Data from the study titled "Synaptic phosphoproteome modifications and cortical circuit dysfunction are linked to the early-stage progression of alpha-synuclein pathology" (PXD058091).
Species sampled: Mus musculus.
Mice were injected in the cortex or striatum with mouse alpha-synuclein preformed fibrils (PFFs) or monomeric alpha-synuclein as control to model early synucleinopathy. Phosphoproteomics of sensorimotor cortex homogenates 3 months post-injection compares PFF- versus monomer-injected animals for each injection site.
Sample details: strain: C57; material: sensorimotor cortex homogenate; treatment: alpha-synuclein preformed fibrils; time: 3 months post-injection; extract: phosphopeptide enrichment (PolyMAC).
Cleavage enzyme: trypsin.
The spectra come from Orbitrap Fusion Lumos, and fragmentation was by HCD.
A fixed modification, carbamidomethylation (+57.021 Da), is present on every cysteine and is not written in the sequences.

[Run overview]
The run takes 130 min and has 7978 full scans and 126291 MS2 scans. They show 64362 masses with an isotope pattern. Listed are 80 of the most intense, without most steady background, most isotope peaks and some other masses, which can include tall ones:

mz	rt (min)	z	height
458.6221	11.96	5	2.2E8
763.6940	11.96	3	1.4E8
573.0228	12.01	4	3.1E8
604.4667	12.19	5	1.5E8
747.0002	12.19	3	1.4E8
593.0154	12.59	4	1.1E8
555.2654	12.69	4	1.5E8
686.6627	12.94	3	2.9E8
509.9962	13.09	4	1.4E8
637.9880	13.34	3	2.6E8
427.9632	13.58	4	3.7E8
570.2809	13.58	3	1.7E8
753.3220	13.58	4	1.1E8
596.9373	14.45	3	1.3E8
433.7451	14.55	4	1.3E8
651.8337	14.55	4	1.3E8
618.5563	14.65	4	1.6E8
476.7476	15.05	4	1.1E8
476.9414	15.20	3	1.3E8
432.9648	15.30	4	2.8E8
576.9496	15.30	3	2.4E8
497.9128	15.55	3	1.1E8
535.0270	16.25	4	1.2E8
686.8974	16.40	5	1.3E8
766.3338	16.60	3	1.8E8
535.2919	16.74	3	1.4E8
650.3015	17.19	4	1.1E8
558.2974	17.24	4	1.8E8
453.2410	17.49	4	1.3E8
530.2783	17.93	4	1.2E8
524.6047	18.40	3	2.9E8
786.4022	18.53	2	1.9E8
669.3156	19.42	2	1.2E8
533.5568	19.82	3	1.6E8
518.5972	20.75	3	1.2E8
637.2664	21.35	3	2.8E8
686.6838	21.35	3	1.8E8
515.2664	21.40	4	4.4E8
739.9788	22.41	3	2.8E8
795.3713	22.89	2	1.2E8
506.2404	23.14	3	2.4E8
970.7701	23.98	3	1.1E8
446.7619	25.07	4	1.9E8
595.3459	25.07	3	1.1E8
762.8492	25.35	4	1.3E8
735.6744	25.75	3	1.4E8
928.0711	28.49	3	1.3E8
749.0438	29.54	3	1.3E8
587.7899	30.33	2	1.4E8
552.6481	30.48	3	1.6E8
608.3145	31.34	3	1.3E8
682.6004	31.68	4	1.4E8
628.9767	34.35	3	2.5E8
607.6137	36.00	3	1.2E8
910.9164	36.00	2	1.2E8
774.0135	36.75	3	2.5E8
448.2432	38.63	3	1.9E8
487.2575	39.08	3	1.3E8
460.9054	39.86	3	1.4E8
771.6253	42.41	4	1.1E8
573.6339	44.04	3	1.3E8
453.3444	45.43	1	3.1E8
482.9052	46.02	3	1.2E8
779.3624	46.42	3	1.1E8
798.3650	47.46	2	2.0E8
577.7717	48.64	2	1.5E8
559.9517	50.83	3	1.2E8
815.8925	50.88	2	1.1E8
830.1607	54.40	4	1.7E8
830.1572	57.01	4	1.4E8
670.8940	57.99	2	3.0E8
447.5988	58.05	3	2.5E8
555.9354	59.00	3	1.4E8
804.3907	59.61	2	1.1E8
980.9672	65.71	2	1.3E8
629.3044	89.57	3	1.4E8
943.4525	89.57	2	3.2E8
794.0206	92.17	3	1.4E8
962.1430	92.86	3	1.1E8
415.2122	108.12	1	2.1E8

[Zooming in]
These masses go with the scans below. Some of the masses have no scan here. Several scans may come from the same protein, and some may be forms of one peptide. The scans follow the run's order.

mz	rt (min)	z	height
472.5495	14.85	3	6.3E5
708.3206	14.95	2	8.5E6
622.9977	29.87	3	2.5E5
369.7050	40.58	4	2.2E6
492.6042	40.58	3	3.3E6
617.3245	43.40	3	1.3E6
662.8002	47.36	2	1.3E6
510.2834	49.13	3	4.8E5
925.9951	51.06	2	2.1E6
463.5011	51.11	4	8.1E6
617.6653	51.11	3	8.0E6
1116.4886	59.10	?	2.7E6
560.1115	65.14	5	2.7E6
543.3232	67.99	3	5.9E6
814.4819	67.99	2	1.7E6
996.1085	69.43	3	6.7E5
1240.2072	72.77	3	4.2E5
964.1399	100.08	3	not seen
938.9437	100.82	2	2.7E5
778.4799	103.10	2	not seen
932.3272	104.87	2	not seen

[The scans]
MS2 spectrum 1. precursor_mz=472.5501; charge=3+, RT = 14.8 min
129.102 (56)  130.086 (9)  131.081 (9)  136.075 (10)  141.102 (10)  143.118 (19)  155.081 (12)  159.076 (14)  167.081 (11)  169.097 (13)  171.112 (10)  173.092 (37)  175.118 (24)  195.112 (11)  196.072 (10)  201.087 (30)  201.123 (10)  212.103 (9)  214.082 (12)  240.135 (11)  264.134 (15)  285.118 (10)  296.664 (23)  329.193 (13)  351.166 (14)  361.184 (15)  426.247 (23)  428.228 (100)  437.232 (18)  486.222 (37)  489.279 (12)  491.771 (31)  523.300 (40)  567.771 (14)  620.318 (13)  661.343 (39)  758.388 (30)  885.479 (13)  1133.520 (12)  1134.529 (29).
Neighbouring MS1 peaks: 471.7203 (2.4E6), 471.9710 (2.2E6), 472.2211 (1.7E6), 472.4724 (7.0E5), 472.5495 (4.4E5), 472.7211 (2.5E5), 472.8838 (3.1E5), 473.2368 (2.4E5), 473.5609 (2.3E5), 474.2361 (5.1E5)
Ion assignments:
m/z 523.300: y5
m/z 486.222: y9^2
m/z 175.118: y1
m/z 426.247: y4
m/z 296.664: y6-H3PO4^2
m/z 437.232: y9-H3PO4^2
m/z 329.193: y3
m/z 214.082: b3-H2O
m/z 240.135: internal AAP
m/z 285.118: b4-H2O
Top hit: GSSAAAPPSS(ph)PPPGR
Estimated confidence: 85%
From: Serine/threonine-protein kinase 32C (Stk32c, Q8QZV4)
Looks chimeric with: AEVAAGDHPTDAEMKGER/4 at m/z 471.72, with b2 201.087, y3 361.184, y4 489.279, y5 620.318, y10 1133.520

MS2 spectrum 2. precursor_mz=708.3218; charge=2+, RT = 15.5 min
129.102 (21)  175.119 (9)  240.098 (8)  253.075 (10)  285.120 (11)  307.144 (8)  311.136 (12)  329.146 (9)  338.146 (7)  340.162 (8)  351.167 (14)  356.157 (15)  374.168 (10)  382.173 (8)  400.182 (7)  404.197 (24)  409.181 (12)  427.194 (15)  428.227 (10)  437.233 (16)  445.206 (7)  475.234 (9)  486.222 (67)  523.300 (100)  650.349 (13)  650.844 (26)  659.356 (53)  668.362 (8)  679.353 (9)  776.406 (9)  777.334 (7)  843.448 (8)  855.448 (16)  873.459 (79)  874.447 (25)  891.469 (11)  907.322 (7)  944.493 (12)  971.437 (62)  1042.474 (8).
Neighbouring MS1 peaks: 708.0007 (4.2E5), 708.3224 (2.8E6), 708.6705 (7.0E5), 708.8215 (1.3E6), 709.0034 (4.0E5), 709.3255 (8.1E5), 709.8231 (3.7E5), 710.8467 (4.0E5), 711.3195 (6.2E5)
The same neutral mass as scan 1, at another charge. The peaks in common include that scan's y1, y5 and y9^2.
Ion assignments:
m/z 523.300: y5
m/z 873.459: y9-H3PO4
m/z 486.222: y9^2
m/z 971.437: y9
m/z 437.233: y9-H3PO4^2
m/z 356.157: b5-H2O
m/z 427.194: b6-H2O
m/z 944.493: y10-H3PO4
m/z 285.120: b4-H2O
m/z 374.168: b5
m/z 175.119: y1
m/z 679.353: y7-H3PO4
m/z 776.406: y8-H3PO4
m/z 1042.474: y10
m/z 777.334: y7
m/z 445.206: b6
Top hit: GSSAAAPPSS(ph)PPPGR
Estimated confidence: 60%
Not ruled out: GSSAAAPPS(ph)SPPPGR (confidence 30%)
From: Serine/threonine-protein kinase 32C (Stk32c, Q8QZV4)

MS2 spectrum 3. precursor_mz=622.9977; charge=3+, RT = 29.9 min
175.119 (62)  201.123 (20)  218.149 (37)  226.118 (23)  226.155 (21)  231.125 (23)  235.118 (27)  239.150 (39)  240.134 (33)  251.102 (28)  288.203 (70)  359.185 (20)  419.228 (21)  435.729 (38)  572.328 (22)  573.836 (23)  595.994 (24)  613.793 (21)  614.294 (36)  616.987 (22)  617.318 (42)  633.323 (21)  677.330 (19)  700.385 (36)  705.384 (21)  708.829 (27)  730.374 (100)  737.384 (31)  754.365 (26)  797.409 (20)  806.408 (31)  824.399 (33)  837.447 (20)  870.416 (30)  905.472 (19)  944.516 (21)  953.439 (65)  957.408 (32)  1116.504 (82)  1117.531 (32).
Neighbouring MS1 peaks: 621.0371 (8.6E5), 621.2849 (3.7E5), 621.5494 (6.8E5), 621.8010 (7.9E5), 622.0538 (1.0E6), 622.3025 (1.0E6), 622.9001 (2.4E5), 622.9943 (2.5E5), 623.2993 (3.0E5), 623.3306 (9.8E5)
Ion assignments:
m/z 617.318: prec-NH3^3
m/z 239.150: b2-H2O
m/z 218.149: y2
m/z 240.134: b2-NH3
m/z 737.384: y13^2
m/z 616.987: prec-H2O^3
m/z 705.384: y13-CH4SO^2
m/z 797.409: y14-NH3^2
m/z 359.185: b6-NH3^2
m/z 201.123: y2-NH3
m/z 905.472: y8
Top hit: QKHPDKDLEQLM(ox)GIAK
Estimated confidence: 60%
From: Sodium/calcium exchanger 2 (Slc8a2, Q8K596), if the peptide is right

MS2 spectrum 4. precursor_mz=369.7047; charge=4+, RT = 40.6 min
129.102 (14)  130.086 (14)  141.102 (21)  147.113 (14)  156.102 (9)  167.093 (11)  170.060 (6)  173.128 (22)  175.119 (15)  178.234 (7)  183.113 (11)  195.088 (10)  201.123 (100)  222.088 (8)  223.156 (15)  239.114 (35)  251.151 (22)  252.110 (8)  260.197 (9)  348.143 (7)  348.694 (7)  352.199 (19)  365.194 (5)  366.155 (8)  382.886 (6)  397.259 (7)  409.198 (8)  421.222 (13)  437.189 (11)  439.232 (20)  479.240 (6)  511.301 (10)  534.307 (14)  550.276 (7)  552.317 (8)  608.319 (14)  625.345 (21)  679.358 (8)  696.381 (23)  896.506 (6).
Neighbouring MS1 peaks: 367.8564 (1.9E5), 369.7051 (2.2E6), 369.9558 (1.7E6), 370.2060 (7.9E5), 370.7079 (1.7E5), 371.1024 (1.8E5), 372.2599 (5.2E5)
Ion assignments:
m/z 201.123: a2
m/z 239.114: internal TH
m/z 696.381: y6
m/z 251.151: internal HL
m/z 625.345: y5
m/z 439.232: internal THLS
m/z 352.199: internal LTH
m/z 223.156: internal HL-CO
m/z 130.086: y1-NH3
m/z 608.319: y5-NH3
m/z 129.102: y1-H2O
m/z 147.113: y1
m/z 437.189: internal ANNH
m/z 511.301: y4
m/z 260.197: y2
m/z 679.358: y6-NH3
m/z 366.155: internal NNH
m/z 252.110: internal NH
m/z 397.259: y3
m/z 348.694: y6^2
m/z 382.886: y10^3
m/z 479.240: internal NNHI
m/z 896.506: y8
m/z 365.194: internal NHI
Top hit: DLTHLSLANNHIK
Estimated confidence: 99%
From: Isoform 2 of Leucine-rich repeat LGI family member 2 (Lgi2, Q8K4Z0-2)

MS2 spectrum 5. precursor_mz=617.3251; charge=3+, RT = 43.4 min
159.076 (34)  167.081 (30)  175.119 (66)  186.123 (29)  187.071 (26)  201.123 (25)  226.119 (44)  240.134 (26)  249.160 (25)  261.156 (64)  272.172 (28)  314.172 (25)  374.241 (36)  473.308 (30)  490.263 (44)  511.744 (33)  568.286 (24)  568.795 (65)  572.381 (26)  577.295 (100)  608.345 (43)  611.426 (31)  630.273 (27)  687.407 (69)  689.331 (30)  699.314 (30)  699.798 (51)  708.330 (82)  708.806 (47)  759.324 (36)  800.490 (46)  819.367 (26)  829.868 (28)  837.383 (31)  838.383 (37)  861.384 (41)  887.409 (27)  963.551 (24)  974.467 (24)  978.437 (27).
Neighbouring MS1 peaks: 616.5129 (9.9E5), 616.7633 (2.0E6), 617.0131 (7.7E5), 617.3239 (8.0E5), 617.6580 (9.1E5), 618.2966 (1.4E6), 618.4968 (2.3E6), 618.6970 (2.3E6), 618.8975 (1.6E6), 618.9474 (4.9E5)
Ion assignments:
m/z 687.407: y6
m/z 261.156: y2
m/z 800.490: y7
m/z 374.241: y3
m/z 759.324: b7
m/z 159.076: a2
m/z 689.331: b12^2
m/z 473.308: y4
m/z 630.273: b6
m/z 887.409: b8
m/z 572.381: y5
m/z 187.071: b2
m/z 314.172: internal DVV
m/z 963.551: y8
Top hit: GEGKEEEKYIDVVINK
Estimated confidence: 99%
From: KH domain-containing, RNA-binding, signal transduction-associated protein 3 (Khdrbs3, Q9R226)

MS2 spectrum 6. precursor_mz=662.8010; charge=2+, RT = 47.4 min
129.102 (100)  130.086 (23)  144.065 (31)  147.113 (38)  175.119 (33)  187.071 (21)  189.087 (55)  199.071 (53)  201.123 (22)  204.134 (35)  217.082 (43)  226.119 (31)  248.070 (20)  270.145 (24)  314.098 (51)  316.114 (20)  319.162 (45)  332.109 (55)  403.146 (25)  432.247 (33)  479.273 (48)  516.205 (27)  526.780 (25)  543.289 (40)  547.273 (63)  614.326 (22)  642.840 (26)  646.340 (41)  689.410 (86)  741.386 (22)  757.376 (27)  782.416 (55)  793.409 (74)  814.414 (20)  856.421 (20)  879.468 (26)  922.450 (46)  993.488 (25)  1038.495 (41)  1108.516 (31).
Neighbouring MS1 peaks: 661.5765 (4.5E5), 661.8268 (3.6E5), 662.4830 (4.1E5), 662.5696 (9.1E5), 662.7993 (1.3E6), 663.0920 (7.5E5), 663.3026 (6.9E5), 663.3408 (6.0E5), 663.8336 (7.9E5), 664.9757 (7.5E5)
Ion assignments:
m/z 129.102: y1-H2O
m/z 793.409: y7
m/z 547.273: y5
m/z 189.087: a2
m/z 332.109: b3
m/z 199.071: b2-H2O
m/z 314.098: b3-H2O
m/z 922.450: y8
m/z 319.162: y3
m/z 217.082: b2
m/z 646.340: y6
m/z 147.113: y1
m/z 204.134: y2
m/z 432.247: y4
m/z 1108.516: y10
m/z 993.488: y9
m/z 403.146: b4
m/z 130.086: y1-NH3
m/z 187.071: internal DA
m/z 316.114: internal DAE
Top hit: DTDAEFVDIDGK
Estimated confidence: 99%
From: Isoform 2 of Leucine-rich repeat LGI family member 2 (Lgi2, Q8K4Z0-2) (or a close relative)

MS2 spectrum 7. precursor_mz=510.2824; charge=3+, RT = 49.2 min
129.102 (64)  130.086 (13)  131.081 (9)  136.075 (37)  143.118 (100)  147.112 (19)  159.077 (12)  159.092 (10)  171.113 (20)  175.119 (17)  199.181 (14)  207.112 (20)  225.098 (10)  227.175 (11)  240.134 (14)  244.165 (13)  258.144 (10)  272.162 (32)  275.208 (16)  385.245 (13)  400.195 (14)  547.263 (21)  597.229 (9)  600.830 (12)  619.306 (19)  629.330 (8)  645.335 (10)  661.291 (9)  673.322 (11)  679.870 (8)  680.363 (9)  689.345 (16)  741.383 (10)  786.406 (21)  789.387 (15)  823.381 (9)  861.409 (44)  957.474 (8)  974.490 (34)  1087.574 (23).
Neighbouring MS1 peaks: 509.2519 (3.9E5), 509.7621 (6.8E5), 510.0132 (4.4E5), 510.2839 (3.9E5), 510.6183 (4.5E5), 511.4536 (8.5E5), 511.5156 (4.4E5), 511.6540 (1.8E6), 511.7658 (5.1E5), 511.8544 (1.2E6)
Ion assignments:
m/z 143.118: a2
m/z 129.102: y1-H2O
m/z 861.409: y8
m/z 974.490: y9
m/z 272.162: internal ISA
m/z 1087.574: y10
m/z 171.113: b2
m/z 619.306: y6
m/z 147.112: y1
m/z 275.208: y2
m/z 199.181: internal LL-CO
m/z 240.134: b3-H2O
m/z 130.086: y1-NH3
m/z 385.245: internal ISAL
m/z 600.830: y11^2
m/z 159.077: internal SA
m/z 227.175: internal LL
m/z 258.144: b3
m/z 131.081: internal SA-CO
m/z 679.870: y13^2
m/z 957.474: y9-NH3
Top hit: GISALLLNQGN(deam)GDKK
Estimated confidence: 90%
From: Sodium/calcium exchanger 2 (Slc8a2, Q8K596)

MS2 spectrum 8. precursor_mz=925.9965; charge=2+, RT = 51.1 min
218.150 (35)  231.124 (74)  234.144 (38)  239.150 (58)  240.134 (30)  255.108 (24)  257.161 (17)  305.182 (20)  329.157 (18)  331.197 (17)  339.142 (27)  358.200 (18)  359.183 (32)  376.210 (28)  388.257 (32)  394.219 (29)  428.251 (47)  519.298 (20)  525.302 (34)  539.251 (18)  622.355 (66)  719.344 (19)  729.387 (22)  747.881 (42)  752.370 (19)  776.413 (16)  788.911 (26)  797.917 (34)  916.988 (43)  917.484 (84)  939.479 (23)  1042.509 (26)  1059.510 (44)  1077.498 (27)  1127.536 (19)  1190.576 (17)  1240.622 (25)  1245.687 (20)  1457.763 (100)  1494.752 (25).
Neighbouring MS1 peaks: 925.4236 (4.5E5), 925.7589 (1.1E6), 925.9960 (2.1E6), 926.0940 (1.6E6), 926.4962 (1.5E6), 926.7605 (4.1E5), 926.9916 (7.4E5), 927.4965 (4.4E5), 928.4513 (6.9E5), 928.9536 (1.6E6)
Ion assignments:
m/z 1457.763: y13
m/z 917.484: prec-NH3^2
m/z 239.150: b2-H2O
m/z 916.988: prec-H2O^2
m/z 218.150: y2
m/z 797.917: y14^2
m/z 388.257: y4
m/z 240.134: b2-NH3
m/z 394.219: b3
m/z 376.210: b3-H2O
m/z 788.911: y14-H2O^2
m/z 729.387: y13^2
m/z 519.298: y5
m/z 1245.687: y11
m/z 752.370: b13-NH3^2
m/z 257.161: b2
Top hit: QKHPDKDLEQLMGIAK
Estimated confidence: 90%
From: Sodium/calcium exchanger 2 (Slc8a2, Q8K596)

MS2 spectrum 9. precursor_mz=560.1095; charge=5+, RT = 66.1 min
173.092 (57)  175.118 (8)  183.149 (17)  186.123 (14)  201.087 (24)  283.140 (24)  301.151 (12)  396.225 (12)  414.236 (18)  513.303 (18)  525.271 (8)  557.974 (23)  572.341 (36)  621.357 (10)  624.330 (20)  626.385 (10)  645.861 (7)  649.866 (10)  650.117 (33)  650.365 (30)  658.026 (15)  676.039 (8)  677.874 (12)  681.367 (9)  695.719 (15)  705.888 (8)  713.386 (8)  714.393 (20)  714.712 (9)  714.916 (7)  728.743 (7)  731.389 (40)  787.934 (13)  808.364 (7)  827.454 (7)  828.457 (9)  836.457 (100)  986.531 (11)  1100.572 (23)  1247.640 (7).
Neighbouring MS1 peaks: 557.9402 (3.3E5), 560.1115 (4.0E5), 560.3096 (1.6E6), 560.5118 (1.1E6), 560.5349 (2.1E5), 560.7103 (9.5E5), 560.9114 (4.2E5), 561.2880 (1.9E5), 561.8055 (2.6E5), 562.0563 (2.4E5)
Ion assignments:
m/z 836.457: y14^2
m/z 173.092: a2
m/z 731.389: y12^2
m/z 572.341: y5
m/z 201.087: b2
m/z 1100.572: y9
m/z 557.974: y14^3
m/z 624.330: y10^2
m/z 414.236: internal N(deam)GKL
m/z 186.123: internal GK
m/z 787.934: y13^2
m/z 301.151: internal N(deam)GK
m/z 713.386: b7
m/z 827.454: y14-H2O^2
m/z 1247.640: y10
Top hit: AEN(deam)GKLVINGKPITIFQERDPTNIK
Estimated confidence: 55%
Not ruled out: AENGKLVIN(deam)GKPITIFQERDPTNIK (confidence 25%)
From: Glyceraldehyde-3-phosphate dehydrogenase (Gapdh, P16858), if the peptide is right

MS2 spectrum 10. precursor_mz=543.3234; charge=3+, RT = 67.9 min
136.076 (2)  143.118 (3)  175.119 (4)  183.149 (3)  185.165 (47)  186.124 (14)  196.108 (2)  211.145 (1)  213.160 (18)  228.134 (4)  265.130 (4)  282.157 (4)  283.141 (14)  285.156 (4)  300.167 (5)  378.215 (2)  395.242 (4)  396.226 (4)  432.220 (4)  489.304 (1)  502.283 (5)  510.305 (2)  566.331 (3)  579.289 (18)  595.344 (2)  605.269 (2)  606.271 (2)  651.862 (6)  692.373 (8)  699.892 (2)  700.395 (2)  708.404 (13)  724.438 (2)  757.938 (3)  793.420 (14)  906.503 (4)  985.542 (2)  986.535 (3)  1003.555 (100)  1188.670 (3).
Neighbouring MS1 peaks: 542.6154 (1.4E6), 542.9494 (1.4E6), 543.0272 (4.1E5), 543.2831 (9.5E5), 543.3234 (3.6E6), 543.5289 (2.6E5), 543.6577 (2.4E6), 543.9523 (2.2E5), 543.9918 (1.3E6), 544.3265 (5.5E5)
Ion assignments:
m/z 1003.555: y8
m/z 185.165: a2
m/z 213.160: b2
m/z 579.289: y4
m/z 186.124: internal GK
m/z 793.420: y6
m/z 708.404: y12^2
m/z 692.373: y5
m/z 651.862: y11^2
m/z 300.167: internal NGK
m/z 502.283: y8^2
m/z 432.220: y3
m/z 906.503: y7
m/z 228.134: internal IN
m/z 285.156: internal ING
m/z 175.119: y1
m/z 1188.670: y10
m/z 986.535: y8-NH3
m/z 183.149: internal PI-CO
m/z 566.331: y9^2
m/z 757.938: y13^2
m/z 985.542: y8-H2O
m/z 700.395: y12-NH3^2 M+1
m/z 699.892: y12-NH3^2
m/z 211.145: internal PI
Top hit: LVINGKPITIFQER
Estimated confidence: 99%
From: Glyceraldehyde-3-phosphate dehydrogenase (Gapdh, P16858)

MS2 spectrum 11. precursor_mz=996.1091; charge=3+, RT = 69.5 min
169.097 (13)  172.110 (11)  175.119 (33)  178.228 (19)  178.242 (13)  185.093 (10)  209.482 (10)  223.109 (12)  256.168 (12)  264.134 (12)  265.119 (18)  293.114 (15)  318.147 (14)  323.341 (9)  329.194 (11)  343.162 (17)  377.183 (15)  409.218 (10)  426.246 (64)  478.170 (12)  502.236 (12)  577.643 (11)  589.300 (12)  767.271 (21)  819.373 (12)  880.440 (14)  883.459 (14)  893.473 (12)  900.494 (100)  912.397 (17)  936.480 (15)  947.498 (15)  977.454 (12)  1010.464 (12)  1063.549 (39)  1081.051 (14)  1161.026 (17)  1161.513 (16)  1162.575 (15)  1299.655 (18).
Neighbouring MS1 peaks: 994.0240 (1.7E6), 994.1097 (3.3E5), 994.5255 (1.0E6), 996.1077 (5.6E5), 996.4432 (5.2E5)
Ion assignments:
m/z 900.494: y8
m/z 426.246: y4
m/z 1063.549: y9
m/z 175.119: y1
m/z 318.147: internal PGY
m/z 883.459: y8-NH3
m/z 589.300: y5
m/z 223.109: a2
m/z 329.194: y3
m/z 185.093: internal SP
m/z 409.218: y4-NH3
Top hit: YSPGYCSSDSPLDS(ph)PTKYPTLYPPGR via the M+1 peak
Estimated confidence: 25%
Not ruled out: YS(ph)PGYCSSDSPLDSPTKYPTLYPPGR via the M+1 peak (confidence 10%); YSPGYCSSDS(ph)PLDSPTKYPTLYPPGR via the M+1 peak (confidence 10%)
From: Diacylglycerol lipase-beta (Daglb, Q91WC9), if the peptide is right

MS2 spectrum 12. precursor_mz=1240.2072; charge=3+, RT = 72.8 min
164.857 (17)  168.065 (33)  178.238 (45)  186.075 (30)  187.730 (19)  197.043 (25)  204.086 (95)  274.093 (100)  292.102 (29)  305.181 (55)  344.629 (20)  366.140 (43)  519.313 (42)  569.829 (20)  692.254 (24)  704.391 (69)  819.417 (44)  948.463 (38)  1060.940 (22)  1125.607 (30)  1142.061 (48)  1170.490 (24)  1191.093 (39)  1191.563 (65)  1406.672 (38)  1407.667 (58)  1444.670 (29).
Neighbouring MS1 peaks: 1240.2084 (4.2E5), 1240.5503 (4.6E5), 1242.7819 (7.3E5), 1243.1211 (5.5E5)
Ion assignments:
m/z 704.391: y7
m/z 1407.667: y14 M+1
m/z 305.181: y3
m/z 819.417: y8
m/z 519.313: y5
m/z 948.463: y9
m/z 1406.672: y14
m/z 692.254: b7-H3PO4
Top hit: SDSS(ph)EGFLQLPHQDSQDSSSVGSNSLEDGQTLGTK via the M+1 peak
Estimated confidence: 10%
Not ruled out: S(ph)DSSEGFLQLPHQDSQDSSSVGSNSLEDGQTLGTK via the M+1 peak (confidence 10%); SDS(ph)SEGFLQLPHQDSQDSSSVGSNSLEDGQTLGTK via the M+1 peak (confidence 10%); SDSSEGFLQLPHQDS(ph)QDSSSVGSNSLEDGQTLGTK via the M+1 peak (confidence 5%)
From: Girdin (Ccdc88a, Q5SNZ0), if the peptide is right

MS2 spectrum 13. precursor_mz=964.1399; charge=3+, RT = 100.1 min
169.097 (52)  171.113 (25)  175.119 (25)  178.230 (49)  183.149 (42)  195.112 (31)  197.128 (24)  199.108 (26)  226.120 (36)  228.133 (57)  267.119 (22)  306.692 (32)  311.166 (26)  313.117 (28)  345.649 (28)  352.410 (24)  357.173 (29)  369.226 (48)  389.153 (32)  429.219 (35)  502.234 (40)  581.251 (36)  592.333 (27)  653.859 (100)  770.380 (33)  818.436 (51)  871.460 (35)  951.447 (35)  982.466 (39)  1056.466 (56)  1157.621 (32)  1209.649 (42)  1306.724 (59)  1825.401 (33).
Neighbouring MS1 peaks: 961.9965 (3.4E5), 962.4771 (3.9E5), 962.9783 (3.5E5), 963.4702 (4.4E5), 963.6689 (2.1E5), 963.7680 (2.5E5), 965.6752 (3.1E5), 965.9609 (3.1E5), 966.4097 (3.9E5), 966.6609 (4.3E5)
Ion assignments:
m/z 653.859: y14^2
m/z 1306.724: y14
m/z 228.133: internal LGG
m/z 369.226: y3
m/z 1209.649: y13
m/z 502.234: b4
m/z 389.153: b3
m/z 175.119: y1
Top hit: SDWLIVFS(ph)PDTELPPTGSLGGSLAPPR via the M+1 peak
Estimated confidence: 55%
From: AP-4 complex accessory subunit RUSC1 (Rusc1, Q8BG26), if the peptide is right

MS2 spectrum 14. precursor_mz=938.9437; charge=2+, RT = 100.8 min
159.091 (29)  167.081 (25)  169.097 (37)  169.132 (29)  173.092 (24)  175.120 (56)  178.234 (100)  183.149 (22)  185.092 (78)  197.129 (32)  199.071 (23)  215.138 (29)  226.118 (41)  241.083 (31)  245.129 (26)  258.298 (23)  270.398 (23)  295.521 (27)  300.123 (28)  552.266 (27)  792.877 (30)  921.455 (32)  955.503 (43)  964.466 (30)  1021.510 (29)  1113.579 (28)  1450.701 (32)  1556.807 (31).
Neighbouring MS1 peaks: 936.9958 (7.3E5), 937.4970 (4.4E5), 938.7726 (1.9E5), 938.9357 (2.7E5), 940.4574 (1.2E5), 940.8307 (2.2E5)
Ion assignments: nothing assigned
Top hit: no reliable match

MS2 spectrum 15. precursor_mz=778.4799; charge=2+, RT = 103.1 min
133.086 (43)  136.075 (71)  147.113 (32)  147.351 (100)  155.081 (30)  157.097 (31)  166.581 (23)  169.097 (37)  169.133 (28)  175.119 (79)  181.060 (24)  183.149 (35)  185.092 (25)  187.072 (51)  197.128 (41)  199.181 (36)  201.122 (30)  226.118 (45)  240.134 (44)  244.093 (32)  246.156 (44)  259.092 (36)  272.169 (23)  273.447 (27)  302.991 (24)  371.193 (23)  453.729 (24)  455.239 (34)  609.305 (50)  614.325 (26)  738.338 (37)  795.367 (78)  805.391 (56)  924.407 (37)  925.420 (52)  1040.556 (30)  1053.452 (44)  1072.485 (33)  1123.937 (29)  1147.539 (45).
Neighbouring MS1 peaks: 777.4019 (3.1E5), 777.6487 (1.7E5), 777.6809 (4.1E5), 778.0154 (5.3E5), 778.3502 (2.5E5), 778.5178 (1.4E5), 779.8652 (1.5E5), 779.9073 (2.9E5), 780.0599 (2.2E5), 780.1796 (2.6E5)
Ion assignments: nothing assigned
Top hit: none found
Part of the spectrum fits: AFVHWYVGEGMEEGEFSEAR/3 at m/z 777.35, with y1 175.119, y2 246.156, b4 455.239, y6 738.338, y7 795.367, y8 924.407, y9 1053.452

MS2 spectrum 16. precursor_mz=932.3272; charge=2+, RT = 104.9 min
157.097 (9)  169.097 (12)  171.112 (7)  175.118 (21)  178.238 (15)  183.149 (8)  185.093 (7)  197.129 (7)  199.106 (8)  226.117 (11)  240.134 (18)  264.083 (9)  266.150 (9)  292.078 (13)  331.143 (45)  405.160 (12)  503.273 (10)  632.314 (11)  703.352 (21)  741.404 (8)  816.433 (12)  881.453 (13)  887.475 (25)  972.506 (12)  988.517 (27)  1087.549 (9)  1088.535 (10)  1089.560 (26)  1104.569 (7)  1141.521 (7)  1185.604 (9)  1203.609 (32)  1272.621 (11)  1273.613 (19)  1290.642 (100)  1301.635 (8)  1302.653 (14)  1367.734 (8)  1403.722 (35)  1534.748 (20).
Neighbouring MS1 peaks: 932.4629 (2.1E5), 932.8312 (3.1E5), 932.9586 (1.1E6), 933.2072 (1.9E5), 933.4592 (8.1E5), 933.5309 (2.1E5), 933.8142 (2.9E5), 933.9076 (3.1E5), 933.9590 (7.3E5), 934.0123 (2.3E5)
Ion assignments: nothing assigned
Top hit: no peptide assigned
Part of the spectrum fits: AVCMLSNTTAIAEAWAR/2 at m/z 932.96, with b2 171.112, y1 175.118, b3 331.143, y4 503.273, y5 632.314, y6 703.352, y7 816.433, y8 887.475, y9 988.517, y11 1203.609, y12 1290.642, y13 1403.722

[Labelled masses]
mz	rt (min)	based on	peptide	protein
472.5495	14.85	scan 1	GSSAAAPPSS(ph)PPPGR	Stk32c
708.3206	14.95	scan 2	GSSAAAPPSS(ph)PPPGR (site uncertain)	Stk32c
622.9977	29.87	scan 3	QKHPDKDLEQLM(ox)GIAK (uncertain)	Slc8a2, if the peptide is right
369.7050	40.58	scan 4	DLTHLSLANNHIK	Lgi2
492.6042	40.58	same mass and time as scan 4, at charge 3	DLTHLSLANNHIK	Lgi2
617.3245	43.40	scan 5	GEGKEEEKYIDVVINK	Khdrbs3
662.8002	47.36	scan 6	DTDAEFVDIDGK	Lgi2 (or a close relative)
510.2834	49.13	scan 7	GISALLLNQGN(deam)GDKK	Slc8a2
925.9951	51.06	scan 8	QKHPDKDLEQLMGIAK	Slc8a2
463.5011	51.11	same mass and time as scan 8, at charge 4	QKHPDKDLEQLMGIAK	Slc8a2
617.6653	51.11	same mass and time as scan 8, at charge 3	QKHPDKDLEQLMGIAK	Slc8a2
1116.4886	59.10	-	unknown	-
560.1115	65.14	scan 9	AEN(deam)GKLVINGKPITIFQERDPTNIK (uncertain)	Gapdh, if the peptide is right
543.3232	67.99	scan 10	LVINGKPITIFQER	Gapdh
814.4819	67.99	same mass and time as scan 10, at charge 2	LVINGKPITIFQER	Gapdh
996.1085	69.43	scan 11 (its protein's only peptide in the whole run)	YSPGYCSSDSPLDS(ph)PTKYPTLYPPGR via the M+1 peak (only a guess)	Daglb, if the peptide is right (rests on one peptide)
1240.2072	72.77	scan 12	SDSS(ph)EGFLQLPHQDSQDSSSVGSNSLEDGQTLGTK via the M+1 peak (only a guess)	Ccdc88a, if the peptide is right
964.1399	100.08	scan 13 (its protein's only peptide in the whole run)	SDWLIVFS(ph)PDTELPPTGSLGGSLAPPR via the M+1 peak (uncertain)	Rusc1, if the peptide is right (rests on one peptide)
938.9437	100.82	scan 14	unknown	-
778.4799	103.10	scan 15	unknown	-
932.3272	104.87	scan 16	unknown	-

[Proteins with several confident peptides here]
- Scans 4 and 6: 2 peptides of Isoform 2 of Leucine-rich repeat LGI family member 2 (Lgi2, Q8K4Z0-2). These scans cover residues 131-143 and 370-381 of its 542 residues. 1 of the peptides could also come from a close relative.
- Scans 7 and 8: 2 peptides of Sodium/calcium exchanger 2 (Slc8a2, Q8K596). These scans cover residues 324-339 and 620-634 of its 921 residues. Scan 3 may belong here too.